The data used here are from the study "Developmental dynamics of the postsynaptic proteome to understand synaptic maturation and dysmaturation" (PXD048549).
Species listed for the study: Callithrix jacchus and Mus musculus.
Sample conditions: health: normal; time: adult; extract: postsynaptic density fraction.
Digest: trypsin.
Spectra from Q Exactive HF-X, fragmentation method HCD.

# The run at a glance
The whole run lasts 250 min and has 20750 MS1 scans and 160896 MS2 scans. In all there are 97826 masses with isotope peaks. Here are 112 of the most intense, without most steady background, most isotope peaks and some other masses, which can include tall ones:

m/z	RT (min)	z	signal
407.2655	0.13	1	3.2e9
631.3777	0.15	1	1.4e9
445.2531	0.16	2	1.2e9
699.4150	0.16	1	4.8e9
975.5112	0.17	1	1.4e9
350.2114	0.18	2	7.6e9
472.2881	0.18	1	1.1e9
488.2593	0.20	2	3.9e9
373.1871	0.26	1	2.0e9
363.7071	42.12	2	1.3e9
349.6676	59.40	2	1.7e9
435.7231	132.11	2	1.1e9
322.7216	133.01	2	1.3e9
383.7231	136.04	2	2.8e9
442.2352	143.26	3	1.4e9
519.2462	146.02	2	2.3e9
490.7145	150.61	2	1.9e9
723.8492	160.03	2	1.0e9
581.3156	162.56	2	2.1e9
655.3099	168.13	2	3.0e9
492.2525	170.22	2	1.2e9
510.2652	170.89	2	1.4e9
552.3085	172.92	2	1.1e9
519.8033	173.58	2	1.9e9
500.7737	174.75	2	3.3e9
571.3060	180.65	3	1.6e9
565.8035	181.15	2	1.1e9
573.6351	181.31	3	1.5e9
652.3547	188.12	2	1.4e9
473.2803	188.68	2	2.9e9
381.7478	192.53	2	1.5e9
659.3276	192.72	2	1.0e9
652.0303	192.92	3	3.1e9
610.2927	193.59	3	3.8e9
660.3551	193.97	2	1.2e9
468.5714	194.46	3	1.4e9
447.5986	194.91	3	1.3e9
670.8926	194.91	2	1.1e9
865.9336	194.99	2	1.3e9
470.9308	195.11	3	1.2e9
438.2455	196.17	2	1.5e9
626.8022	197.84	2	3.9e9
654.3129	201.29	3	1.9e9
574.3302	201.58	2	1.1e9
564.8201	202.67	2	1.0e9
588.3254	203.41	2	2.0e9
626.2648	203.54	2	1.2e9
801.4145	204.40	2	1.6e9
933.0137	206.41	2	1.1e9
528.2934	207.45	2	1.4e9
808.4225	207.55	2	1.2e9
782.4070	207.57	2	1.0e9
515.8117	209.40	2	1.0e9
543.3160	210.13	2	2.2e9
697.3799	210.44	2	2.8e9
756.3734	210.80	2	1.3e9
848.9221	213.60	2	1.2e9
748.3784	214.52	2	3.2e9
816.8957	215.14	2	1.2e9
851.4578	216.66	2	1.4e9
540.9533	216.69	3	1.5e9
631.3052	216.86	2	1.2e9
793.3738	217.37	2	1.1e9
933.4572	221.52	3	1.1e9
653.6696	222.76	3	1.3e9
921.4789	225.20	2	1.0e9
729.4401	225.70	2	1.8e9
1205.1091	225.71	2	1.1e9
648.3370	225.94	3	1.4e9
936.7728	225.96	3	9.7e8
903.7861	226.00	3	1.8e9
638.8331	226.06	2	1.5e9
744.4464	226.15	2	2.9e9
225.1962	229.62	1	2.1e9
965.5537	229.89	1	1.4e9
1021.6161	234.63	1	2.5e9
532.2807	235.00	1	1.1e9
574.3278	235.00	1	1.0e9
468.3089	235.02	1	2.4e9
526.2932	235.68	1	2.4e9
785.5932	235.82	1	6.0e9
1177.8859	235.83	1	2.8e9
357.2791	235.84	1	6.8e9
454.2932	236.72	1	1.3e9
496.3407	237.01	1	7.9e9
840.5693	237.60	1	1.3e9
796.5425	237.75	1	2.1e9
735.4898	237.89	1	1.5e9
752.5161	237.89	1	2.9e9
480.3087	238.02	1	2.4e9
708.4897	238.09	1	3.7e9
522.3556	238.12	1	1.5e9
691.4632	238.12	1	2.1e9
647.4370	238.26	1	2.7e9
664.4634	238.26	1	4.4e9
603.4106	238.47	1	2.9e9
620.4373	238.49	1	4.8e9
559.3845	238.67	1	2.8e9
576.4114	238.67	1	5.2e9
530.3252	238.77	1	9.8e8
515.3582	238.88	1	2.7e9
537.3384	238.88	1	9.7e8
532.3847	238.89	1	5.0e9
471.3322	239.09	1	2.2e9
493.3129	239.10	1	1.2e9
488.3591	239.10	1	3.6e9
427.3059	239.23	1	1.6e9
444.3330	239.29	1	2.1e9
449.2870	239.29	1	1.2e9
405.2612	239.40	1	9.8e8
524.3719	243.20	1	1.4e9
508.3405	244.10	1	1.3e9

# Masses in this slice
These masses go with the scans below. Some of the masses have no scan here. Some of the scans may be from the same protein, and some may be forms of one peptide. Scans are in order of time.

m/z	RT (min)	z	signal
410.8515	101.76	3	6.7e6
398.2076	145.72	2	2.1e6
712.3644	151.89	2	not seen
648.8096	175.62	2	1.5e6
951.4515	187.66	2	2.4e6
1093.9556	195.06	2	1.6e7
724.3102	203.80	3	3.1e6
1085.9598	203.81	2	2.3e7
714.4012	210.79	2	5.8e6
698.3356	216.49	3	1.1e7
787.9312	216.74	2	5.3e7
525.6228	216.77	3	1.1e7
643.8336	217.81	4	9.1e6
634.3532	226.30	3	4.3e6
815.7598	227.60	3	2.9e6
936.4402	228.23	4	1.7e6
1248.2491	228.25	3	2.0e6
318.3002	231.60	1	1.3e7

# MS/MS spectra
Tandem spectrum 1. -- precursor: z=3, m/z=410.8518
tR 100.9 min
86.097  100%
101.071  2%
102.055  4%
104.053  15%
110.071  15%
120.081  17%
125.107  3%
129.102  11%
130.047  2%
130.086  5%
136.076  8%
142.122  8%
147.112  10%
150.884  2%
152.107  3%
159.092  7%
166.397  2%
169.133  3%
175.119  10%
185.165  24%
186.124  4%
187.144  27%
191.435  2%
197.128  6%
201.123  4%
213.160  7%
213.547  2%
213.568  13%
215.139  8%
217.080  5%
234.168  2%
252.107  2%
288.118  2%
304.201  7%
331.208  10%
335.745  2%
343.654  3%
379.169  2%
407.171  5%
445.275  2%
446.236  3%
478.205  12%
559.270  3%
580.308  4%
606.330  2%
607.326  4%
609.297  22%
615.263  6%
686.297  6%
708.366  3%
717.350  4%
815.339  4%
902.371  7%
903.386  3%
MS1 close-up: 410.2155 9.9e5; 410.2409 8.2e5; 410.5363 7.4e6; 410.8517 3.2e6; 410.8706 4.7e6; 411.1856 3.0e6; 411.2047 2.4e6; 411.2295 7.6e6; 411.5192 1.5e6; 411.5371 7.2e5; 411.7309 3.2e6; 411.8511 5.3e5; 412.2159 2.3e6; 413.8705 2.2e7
Proposed peptide: none found

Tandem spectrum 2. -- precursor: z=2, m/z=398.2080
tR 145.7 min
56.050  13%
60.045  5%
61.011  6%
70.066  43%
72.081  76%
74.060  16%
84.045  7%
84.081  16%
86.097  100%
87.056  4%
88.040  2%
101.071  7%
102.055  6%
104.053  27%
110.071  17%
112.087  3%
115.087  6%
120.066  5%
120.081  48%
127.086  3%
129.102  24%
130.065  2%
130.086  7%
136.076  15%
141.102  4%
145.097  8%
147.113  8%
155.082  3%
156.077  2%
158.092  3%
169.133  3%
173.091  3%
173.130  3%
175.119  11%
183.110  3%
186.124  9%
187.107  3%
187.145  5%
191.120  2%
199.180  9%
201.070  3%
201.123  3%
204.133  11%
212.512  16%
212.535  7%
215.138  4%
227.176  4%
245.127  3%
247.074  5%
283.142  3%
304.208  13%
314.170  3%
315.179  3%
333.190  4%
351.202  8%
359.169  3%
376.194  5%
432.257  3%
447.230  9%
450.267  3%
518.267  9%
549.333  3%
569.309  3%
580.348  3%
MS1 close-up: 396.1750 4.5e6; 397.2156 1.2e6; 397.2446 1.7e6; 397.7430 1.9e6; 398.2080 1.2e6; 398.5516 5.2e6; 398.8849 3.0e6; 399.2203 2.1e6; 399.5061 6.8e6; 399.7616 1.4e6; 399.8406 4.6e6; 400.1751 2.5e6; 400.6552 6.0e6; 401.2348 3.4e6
Proposed peptide: MDVVFGK, probability 99%
Peak identities:
147.113 y1 +K
204.133 y2 +G
351.202 y3 +F
450.267 y4 +V
549.333 y5 +V
247.074 b2 +MD
129.102 y1-H2O
130.086 y1-NH3
186.124 y2-H2O
187.107 y2-NH3
333.190 y3-H2O
314.170 internal DVV
72.081 imm V
84.081 imm K-NH3
88.040 imm D
104.053 imm M
120.081 imm F
Likely interfering peptide: VGKFPFAANSR/3 at m/z 398.55, with y1 175.119, y3 376.194, b4 432.257, y4 447.230, y5 518.267

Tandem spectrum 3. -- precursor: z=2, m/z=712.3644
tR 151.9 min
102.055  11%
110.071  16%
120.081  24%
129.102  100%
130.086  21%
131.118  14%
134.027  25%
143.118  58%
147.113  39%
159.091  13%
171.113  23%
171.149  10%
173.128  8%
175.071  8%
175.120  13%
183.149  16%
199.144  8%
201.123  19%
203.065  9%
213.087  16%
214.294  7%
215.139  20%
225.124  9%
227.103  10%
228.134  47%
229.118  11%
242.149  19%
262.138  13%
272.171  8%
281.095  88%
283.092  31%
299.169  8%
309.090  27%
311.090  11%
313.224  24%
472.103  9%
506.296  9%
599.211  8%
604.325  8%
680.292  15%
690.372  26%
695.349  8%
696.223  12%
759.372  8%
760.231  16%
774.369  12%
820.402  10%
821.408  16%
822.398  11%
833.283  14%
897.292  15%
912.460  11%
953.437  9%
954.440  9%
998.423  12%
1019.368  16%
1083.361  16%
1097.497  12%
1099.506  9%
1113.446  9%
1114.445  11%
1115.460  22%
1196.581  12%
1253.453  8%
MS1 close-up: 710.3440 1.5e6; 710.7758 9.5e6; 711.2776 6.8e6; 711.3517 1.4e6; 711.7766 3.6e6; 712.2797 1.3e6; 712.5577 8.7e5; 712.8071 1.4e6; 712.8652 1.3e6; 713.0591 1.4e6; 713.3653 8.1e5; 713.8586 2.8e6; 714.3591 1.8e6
Proposed peptide: KVVVC(+58.01)DNGTGFVK, probability 90%
Peak identities:
147.113 y1 +K
998.423 y9
1097.497 y10 +V
1196.581 y11 +V
129.102 y1-H2O
130.086 y1-NH3
120.081 imm F

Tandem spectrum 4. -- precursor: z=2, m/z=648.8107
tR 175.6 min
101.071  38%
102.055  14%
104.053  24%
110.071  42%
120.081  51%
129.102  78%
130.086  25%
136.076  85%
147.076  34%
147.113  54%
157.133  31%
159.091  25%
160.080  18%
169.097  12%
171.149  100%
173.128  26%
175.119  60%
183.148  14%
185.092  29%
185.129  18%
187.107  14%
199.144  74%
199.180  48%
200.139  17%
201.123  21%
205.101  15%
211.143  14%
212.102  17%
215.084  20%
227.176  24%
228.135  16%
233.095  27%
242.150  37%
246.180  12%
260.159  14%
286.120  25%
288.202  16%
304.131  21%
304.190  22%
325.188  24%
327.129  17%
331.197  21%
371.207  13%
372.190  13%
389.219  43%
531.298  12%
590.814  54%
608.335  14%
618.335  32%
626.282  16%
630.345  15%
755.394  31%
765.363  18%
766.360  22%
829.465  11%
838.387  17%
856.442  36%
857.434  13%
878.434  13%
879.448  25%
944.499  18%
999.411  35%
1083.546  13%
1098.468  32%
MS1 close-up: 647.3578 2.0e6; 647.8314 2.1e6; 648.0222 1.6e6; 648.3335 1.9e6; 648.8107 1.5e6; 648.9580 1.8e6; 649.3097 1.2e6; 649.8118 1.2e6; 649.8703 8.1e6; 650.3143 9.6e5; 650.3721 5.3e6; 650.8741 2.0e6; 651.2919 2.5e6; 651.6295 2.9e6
Proposed peptide: VVVC(+58.01)DN(+0.98)GTGFVK, probability 95%
Peak identities:
147.113 y1 +K
246.180 y2 +V
608.335 y6
838.387 y8 +DN(+0.98)
999.411 y9 +C(+58.01)
1098.468 y10 +V
199.144 b2 +VV
129.102 y1-H2O
130.086 y1-NH3
171.149 a2
120.081 imm F

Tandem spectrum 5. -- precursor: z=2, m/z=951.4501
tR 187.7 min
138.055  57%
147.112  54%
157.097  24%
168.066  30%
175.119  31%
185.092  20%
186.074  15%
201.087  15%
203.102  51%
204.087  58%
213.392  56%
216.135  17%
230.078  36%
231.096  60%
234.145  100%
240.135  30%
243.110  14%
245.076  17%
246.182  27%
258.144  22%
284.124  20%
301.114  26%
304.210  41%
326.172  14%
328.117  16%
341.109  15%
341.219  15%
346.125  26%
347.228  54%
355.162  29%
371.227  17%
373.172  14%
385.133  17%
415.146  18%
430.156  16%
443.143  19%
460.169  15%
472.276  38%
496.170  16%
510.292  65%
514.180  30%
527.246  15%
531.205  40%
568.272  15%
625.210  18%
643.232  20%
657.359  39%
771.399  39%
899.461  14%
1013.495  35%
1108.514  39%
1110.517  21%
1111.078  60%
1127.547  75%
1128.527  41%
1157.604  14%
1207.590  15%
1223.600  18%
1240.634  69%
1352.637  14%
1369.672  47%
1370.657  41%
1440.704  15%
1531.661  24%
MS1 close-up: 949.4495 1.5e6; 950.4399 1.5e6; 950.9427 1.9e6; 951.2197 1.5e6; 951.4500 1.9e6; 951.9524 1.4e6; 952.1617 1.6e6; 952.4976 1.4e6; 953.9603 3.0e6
Proposed peptide: EKLC(+58.01)YVGYNIEQEQK, probability 90%
Peak identities:
147.112 y1 +K
1108.514 y9
1207.590 y10 +V
1531.661 y12 +C(+58.01)Y
258.144 b2 +EK
371.227 b3 +L
240.135 b2-H2O

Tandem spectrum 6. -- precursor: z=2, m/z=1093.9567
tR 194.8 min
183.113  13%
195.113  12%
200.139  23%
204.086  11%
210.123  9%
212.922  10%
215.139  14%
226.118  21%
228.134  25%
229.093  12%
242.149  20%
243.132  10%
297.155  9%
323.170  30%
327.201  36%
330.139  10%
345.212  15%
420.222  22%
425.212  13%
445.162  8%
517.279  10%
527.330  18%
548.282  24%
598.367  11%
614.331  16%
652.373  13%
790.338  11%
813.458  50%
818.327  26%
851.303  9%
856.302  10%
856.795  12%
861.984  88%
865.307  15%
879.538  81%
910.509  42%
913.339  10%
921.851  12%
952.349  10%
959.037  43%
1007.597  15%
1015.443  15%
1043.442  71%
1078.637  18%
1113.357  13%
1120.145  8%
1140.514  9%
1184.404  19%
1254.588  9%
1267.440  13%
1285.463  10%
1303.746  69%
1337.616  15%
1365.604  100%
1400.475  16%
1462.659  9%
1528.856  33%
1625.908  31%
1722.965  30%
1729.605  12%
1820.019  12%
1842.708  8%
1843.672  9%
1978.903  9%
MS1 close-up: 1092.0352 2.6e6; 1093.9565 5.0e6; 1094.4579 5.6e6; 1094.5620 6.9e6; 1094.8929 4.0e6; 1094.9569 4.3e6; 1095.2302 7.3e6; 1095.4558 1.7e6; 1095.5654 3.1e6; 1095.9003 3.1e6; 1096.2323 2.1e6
Proposed peptide: EIYC(+58.01)HM(+15.99)TC(+58.01)ATDTNNIQVV, probability 99%
Peak identities:
345.212 y3 +QVV
243.132 b2 +EI
851.303 b6
952.349 b7 +T
1113.357 b8 +C(+58.01)
1184.404 b9 +A
1400.475 b11 +TD
1729.605 b14 +TNN
865.307 b14^2
1842.708 b15 +I
921.851 b15^2
327.201 y3-H2O
1267.440 b10-H2O
856.302 b14-H2O^2
856.795 b14-NH3^2
913.339 b15-NH3^2
215.139 a2

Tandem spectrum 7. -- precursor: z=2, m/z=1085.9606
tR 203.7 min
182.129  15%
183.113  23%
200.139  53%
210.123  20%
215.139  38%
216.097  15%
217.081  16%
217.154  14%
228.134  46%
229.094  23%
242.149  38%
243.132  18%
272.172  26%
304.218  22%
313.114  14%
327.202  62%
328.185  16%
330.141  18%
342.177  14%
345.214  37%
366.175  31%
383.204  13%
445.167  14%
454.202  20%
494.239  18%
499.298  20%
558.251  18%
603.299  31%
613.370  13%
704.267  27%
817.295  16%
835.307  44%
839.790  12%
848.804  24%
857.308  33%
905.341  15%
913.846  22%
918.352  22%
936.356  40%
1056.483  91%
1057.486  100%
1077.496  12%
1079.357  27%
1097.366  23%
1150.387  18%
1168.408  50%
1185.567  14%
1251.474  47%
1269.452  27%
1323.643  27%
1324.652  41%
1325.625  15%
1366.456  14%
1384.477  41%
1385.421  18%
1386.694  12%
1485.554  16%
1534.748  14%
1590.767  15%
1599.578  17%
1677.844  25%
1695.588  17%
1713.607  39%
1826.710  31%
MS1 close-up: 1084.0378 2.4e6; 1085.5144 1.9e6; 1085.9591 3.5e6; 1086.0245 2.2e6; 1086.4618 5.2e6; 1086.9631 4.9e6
Relative to scan 6, the neutral mass is about 15.99 Da lighter. Shared peaks include scan 6's b2 and y3. Moved by the same mass: scan 6's b6 to 835.307, b7 to 936.356, b8 to 1097.366, b9 to 1168.408, b11 to 1384.477.
Proposed peptide: EIYC(+58.01)HMTC(+58.01)ATDTNNIQVV, probability 99%
Peak identities:
217.154 y2 +VV
345.214 y3 +Q
243.132 b2 +EI
704.267 b5 +YC(+58.01)H
835.307 b6 +M
936.356 b7 +T
1097.366 b8 +C(+58.01)
1168.408 b9 +A
1269.452 b10 +T
1384.477 b11 +D
1599.578 b13 +TN
1713.607 b14 +N
857.308 b14^2
1826.710 b15 +I
913.846 b15^2
327.202 y3-H2O
328.185 y3-NH3
817.295 b6-H2O
918.352 b7-H2O
1079.357 b8-H2O
1150.387 b9-H2O
1366.456 b11-H2O
1695.588 b14-H2O
848.804 b14-NH3^2
905.341 b15-NH3^2
215.139 a2
330.141 internal TNN
342.177 internal NNI
445.167 internal DTNN

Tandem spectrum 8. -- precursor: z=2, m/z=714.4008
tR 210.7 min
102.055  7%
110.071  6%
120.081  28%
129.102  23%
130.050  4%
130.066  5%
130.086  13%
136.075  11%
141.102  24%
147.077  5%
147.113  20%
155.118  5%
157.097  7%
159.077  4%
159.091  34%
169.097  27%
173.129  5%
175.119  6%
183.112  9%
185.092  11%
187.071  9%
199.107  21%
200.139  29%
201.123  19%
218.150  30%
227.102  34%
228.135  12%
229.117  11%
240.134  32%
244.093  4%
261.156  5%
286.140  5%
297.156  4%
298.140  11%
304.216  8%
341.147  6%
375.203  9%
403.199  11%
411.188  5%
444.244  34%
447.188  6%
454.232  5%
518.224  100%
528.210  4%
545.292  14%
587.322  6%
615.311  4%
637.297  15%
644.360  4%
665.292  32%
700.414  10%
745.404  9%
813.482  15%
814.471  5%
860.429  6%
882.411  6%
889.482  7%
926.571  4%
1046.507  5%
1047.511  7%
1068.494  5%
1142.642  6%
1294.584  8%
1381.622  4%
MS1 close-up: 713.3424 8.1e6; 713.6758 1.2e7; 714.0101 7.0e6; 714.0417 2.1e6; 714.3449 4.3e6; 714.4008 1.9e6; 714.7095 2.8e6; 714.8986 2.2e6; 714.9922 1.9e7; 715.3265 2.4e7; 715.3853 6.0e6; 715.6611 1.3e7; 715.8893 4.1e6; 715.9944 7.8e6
Proposed peptide: DAVTDIIIANNLR, probability 85%; alternatively another sequence or form, probability 15%
Peak identities:
175.119 y1 +R
587.322 y5
700.414 y6 +I
813.482 y7 +I
926.571 y8 +I
1142.642 y10 +TD
187.071 b2 +DA
286.140 b3 +V
615.311 b6 +TDI
159.077 a2

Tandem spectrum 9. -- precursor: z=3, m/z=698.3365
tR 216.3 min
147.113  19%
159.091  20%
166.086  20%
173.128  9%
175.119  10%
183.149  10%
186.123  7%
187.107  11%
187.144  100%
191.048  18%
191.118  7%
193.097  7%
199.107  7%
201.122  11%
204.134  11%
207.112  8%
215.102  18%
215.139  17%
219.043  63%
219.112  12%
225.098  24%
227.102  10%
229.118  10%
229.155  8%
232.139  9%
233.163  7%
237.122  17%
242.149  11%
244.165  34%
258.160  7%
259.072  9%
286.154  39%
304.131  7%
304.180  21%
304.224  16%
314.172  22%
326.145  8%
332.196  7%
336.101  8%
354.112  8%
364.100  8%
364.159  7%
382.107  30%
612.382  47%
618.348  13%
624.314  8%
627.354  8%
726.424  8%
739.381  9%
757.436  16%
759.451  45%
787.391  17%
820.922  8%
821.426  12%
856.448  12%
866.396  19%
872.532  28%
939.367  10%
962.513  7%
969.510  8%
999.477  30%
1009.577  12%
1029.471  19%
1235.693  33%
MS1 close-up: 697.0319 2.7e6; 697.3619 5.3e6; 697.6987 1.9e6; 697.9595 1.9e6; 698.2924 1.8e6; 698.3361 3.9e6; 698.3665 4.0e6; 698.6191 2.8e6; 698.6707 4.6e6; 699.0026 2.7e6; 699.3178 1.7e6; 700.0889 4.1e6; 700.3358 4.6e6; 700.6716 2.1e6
Proposed peptide: C(+58.01)GYAGSNFPEHIFPALVGR, probability 99%
Peak identities:
175.119 y1 +R
232.139 y2 +G
612.382 y6
759.451 y7 +F
872.532 y8 +I
1235.693 y11 +PEH
618.348 y11^2
820.922 y15^2
856.448 y16^2 +A
219.043 b2 +C(+58.01)G
382.107 b3 +Y
364.100 b3-H2O
191.048 a2
354.112 a3
364.159 internal PEH
624.314 internal PEHIF
821.426 y15^2 iso1

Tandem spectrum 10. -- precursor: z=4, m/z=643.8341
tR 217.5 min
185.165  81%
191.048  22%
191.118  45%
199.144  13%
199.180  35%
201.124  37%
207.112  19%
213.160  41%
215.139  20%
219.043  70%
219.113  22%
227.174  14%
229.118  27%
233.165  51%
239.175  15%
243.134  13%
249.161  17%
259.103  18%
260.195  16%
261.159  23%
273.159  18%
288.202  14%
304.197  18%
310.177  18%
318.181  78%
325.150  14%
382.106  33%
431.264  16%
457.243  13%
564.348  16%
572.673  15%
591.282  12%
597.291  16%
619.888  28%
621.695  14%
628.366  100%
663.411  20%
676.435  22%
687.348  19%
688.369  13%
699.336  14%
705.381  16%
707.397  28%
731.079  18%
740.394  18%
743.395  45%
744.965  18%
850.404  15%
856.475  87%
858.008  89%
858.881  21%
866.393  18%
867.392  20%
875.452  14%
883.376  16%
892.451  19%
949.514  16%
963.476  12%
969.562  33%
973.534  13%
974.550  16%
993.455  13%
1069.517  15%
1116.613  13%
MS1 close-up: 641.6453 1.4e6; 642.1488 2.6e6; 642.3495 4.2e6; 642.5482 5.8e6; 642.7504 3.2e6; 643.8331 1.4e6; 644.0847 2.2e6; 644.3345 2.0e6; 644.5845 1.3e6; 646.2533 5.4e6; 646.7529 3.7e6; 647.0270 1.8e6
Compared with scan 9, the neutral mass is about 479.32 Da heavier. The peaks in common include scan 9's b2 and b3. Moved by the same mass, divided by the ion's charge: scan 9's y11^2 to 858.008 (y15^2 here).
Proposed peptide: C(+58.01)GYAGSNFPEHIFPALVGRPIIR, probability 90%
Peak identities:
288.202 y2 +IR
619.888 y11^2
676.435 y12^2 +I
744.965 y13^2 +H
858.008 y15^2 +PE
707.397 y19^3
731.079 y20^3 +A
219.043 b2 +C(+58.01)G
382.106 b3 +Y
191.048 a2
259.103 internal GSN

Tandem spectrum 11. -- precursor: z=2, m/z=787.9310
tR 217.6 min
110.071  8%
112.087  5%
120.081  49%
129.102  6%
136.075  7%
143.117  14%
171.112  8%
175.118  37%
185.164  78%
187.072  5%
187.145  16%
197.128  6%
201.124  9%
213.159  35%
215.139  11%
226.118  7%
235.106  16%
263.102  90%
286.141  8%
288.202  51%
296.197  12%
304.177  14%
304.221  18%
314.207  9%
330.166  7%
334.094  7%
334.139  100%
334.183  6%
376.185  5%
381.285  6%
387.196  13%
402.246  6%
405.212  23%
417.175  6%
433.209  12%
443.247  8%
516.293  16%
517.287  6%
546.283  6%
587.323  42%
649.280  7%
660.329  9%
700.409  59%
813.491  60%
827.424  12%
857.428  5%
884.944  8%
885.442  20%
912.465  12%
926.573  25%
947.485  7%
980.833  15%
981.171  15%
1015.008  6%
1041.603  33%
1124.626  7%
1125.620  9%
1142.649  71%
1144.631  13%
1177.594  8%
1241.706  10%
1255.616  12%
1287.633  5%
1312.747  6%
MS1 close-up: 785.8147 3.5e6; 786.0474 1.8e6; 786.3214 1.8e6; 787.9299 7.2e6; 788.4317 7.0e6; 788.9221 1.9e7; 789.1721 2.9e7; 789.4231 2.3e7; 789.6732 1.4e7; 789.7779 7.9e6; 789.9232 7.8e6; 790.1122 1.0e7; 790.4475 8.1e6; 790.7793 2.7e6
Relative to scan 8, this peptide measures about 147.06 Da heavier. Shared peaks include that scan's y1, y5, y6, y7, y8 and y10. Shifted by that mass: that scan's b2 to 334.139 (b3 here), b3 to 433.209 (b4 here).
Proposed peptide: FDAVTDIIIANNLR, probability 99%
Peak identities:
175.118 y1 +R
288.202 y2 +L
402.246 y3 +N
516.293 y4 +N
587.323 y5 +A
700.409 y6 +I
813.491 y7 +I
926.573 y8 +I
1041.603 y9 +D
1142.649 y10 +T
1241.706 y11 +V
1312.747 y12 +A
263.102 b2 +FD
334.139 b3 +A
433.209 b4 +V
649.280 b6 +TD
1125.620 y10-NH3
235.106 a2
405.212 a4
143.117 internal AV-CO
171.112 internal AV
187.072 internal DA
201.124 internal VT
286.141 internal DAV
330.166 internal TDI
443.247 internal TDII
112.087 imm R-NH3
120.081 imm F

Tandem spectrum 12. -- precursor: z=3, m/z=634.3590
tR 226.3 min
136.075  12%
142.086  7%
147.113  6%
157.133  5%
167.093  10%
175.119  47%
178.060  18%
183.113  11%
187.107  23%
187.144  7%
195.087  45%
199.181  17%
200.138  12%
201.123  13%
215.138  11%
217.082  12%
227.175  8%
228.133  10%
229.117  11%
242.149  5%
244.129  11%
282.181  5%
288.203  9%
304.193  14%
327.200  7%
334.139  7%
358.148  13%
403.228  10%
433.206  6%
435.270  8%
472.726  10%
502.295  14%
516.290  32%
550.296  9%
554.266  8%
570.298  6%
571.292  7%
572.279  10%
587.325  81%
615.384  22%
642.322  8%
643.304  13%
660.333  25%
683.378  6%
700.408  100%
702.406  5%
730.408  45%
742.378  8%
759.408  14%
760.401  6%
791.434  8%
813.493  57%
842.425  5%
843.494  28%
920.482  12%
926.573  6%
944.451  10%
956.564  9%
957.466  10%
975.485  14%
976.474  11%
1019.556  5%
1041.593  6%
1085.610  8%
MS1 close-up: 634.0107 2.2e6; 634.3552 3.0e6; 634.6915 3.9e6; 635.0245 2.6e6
Compared with scan 11, this peptide measures about 326.21 Da heavier. The peaks in common include scan 11's y1, y2, y4, y5, y6, y7, y8 and y9. Shifted by that mass: that scan's b3 to 660.333 (b6 here), b4 to 759.408 (b7 here), b6 to 975.485 (b9 here).
Proposed peptide: QVVFDAVTDIIIANNLR, probability 90%
Peak identities:
175.119 y1 +R
288.203 y2 +L
516.290 y4 +NN
587.325 y5 +A
700.408 y6 +I
813.493 y7 +I
926.573 y8 +I
1041.593 y9 +D
228.133 b2 +QV
327.200 b3 +V
660.333 b6 +FDA
759.408 b7 +V
975.485 b9 +TD
570.298 y5-NH3
683.378 y6-NH3
571.292 b5-H2O
572.279 b5-NH3
642.322 b6-H2O
643.304 b6-NH3
742.378 b7-NH3
842.425 b8-H2O
957.466 b9-H2O
200.138 a2
183.113 internal VT-H2O
199.181 internal II-CO
201.123 internal VT
217.082 internal TD
227.175 internal II
229.117 internal DI
334.139 internal FDA
433.206 internal VFDA

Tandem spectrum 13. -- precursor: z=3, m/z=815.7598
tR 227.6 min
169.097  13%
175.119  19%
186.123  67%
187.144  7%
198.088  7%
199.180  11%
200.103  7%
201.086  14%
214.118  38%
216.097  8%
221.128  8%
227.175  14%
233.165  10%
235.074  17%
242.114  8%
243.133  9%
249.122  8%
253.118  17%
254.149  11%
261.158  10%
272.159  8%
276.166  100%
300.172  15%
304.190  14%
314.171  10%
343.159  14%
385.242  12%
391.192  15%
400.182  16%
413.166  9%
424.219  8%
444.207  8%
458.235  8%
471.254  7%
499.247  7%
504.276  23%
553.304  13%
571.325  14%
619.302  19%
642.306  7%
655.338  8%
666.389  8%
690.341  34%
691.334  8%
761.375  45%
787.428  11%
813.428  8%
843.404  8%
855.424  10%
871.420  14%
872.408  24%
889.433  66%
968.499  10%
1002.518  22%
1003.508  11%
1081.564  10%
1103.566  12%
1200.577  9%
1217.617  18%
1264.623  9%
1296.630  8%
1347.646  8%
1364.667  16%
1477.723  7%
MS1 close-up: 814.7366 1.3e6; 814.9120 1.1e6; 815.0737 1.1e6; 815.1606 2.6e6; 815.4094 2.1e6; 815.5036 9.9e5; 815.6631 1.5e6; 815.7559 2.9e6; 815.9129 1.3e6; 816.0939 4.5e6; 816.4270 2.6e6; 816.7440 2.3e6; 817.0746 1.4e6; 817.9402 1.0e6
Proposed peptide: NVEGVGVAELLFNTIQAADIDTR, probability 99%
Peak identities:
175.119 y1 +R
276.166 y2 +T
391.192 y3 +D
504.276 y4 +I
619.302 y5 +D
690.341 y6 +A
761.375 y7 +A
889.433 y8 +Q
1002.518 y9 +I
1103.566 y10 +T
1217.617 y11 +N
1364.667 y12 +F
214.118 b2 +NV
343.159 b3 +E
400.182 b4 +G
499.247 b5 +V
655.338 b7 +GV
855.424 b9 +AE
968.499 b10 +L
871.420 y8-H2O
872.408 y8-NH3
1200.577 y11-NH3
1347.646 y12-NH3
186.123 a2
471.254 a5
198.088 internal NT-H2O
199.180 internal LL-CO
200.103 internal QA
201.086 internal AE
216.097 internal NT
227.175 internal LL
233.165 internal LF-CO
243.133 internal EL
261.158 internal LF
314.171 internal AEL

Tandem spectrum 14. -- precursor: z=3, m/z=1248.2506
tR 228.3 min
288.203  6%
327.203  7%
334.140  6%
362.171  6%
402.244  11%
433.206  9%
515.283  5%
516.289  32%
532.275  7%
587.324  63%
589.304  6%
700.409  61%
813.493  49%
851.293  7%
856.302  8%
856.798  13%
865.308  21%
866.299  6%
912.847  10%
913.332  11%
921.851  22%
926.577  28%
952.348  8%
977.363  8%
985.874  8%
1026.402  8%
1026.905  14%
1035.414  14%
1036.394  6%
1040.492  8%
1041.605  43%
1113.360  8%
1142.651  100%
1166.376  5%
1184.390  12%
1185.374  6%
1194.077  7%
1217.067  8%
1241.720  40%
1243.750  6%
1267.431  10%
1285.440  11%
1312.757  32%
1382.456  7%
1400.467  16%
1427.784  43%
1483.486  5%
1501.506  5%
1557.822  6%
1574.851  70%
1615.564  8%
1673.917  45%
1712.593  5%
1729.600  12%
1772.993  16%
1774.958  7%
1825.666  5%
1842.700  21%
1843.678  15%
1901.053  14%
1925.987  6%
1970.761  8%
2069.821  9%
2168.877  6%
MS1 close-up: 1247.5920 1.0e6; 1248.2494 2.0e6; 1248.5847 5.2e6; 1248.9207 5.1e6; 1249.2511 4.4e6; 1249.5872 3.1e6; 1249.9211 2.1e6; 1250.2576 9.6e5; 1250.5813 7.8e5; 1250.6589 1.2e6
Compared with scan 6, the neutral mass is about 1555.83 Da heavier. Shared peaks include that scan's b7, b8, b9, b11, b14, b14^2, b15 and b15^2. Moved by the same mass: scan 6's y3 to 1901.053 (y17 here).
Proposed peptide: EIYC(+58.01)HM(+15.99)TC(+58.01)ATDTNNIQVVFDAVTDIIIANNLR, probability 98%
Peak identities:
288.203 y2 +LR
402.244 y3 +N
516.289 y4 +N
587.324 y5 +A
700.409 y6 +I
813.493 y7 +I
926.577 y8 +I
1041.605 y9 +D
1142.651 y10 +T
1241.720 y11 +V
1312.757 y12 +A
1427.784 y13 +D
1574.851 y14 +F
1673.917 y15 +V
1772.993 y16 +V
1901.053 y17 +Q
952.348 b7
1113.360 b8 +C(+58.01)
1184.390 b9 +A
1285.440 b10 +T
1400.467 b11 +D
1501.506 b12 +T
1615.564 b13 +N
1729.600 b14 +N
865.308 b14^2
1842.700 b15 +I
921.851 b15^2
1970.761 b16 +Q
985.874 b16^2
2069.821 b17 +V
1035.414 b17^2
2168.877 b18 +V
1557.822 y14-NH3
1267.431 b10-H2O
1382.456 b11-H2O
1712.593 b14-NH3
856.302 b14-H2O^2
856.798 b14-NH3^2
1825.666 b15-NH3
912.847 b15-H2O^2
913.332 b15-NH3^2
977.363 b16-NH3^2
1026.402 b17-H2O^2
1026.905 b17-NH3^2
327.203 internal QVV
334.140 internal FDA
362.171 internal VFD
433.206 internal VFDA

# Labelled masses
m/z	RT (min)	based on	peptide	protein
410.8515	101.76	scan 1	unknown	-
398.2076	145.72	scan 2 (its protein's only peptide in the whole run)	MDVVFGK	Ubash3b (rests on one peptide)
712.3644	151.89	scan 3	KVVVC(+58.01)DNGTGFVK	Actr2
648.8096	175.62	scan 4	VVVC(+58.01)DN(+0.98)GTGFVK	Actr2
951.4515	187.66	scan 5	EKLC(+58.01)YVGYNIEQEQK	Actr2
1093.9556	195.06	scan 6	EIYC(+58.01)HM(+15.99)TC(+58.01)ATDTNNIQVV	GNAO1
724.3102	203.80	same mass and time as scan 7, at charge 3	EIYC(+58.01)HMTC(+58.01)ATDTNNIQVV	GNAO1
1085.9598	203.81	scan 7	EIYC(+58.01)HMTC(+58.01)ATDTNNIQVV	GNAO1
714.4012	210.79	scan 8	DAVTDIIIANNLR	GNAO1
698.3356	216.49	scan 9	C(+58.01)GYAGSNFPEHIFPALVGR	Actr2
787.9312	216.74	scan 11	FDAVTDIIIANNLR	GNAO1
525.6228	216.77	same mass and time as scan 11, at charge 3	FDAVTDIIIANNLR	GNAO1
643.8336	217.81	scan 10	C(+58.01)GYAGSNFPEHIFPALVGRPIIR	Actr2
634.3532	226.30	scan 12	QVVFDAVTDIIIANNLR	GNAO1
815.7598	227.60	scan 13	NVEGVGVAELLFNTIQAADIDTR	Actr2
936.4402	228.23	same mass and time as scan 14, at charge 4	EIYC(+58.01)HM(+15.99)TC(+58.01)ATDTNNIQVVFDAVTDIIIANNLR	GNAO1
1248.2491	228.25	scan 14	EIYC(+58.01)HM(+15.99)TC(+58.01)ATDTNNIQVVFDAVTDIIIANNLR	GNAO1
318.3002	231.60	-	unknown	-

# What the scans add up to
- Scans 3, 4, 5, 9, 10 and 13: 6 peptides of Actin-related protein 2 (Actr2, P61161, Mus musculus). These scans cover residues 7-42, 218-232 and 272-294 of its 394 residues.
- Scans 6, 7, 8, 11, 12 and 14: 5 peptides of Guanine nucleotide-binding protein G(o) subunit alpha (GNAO1, A0A2R8P4V7). These scans cover residues 318-349 of its 354 residues.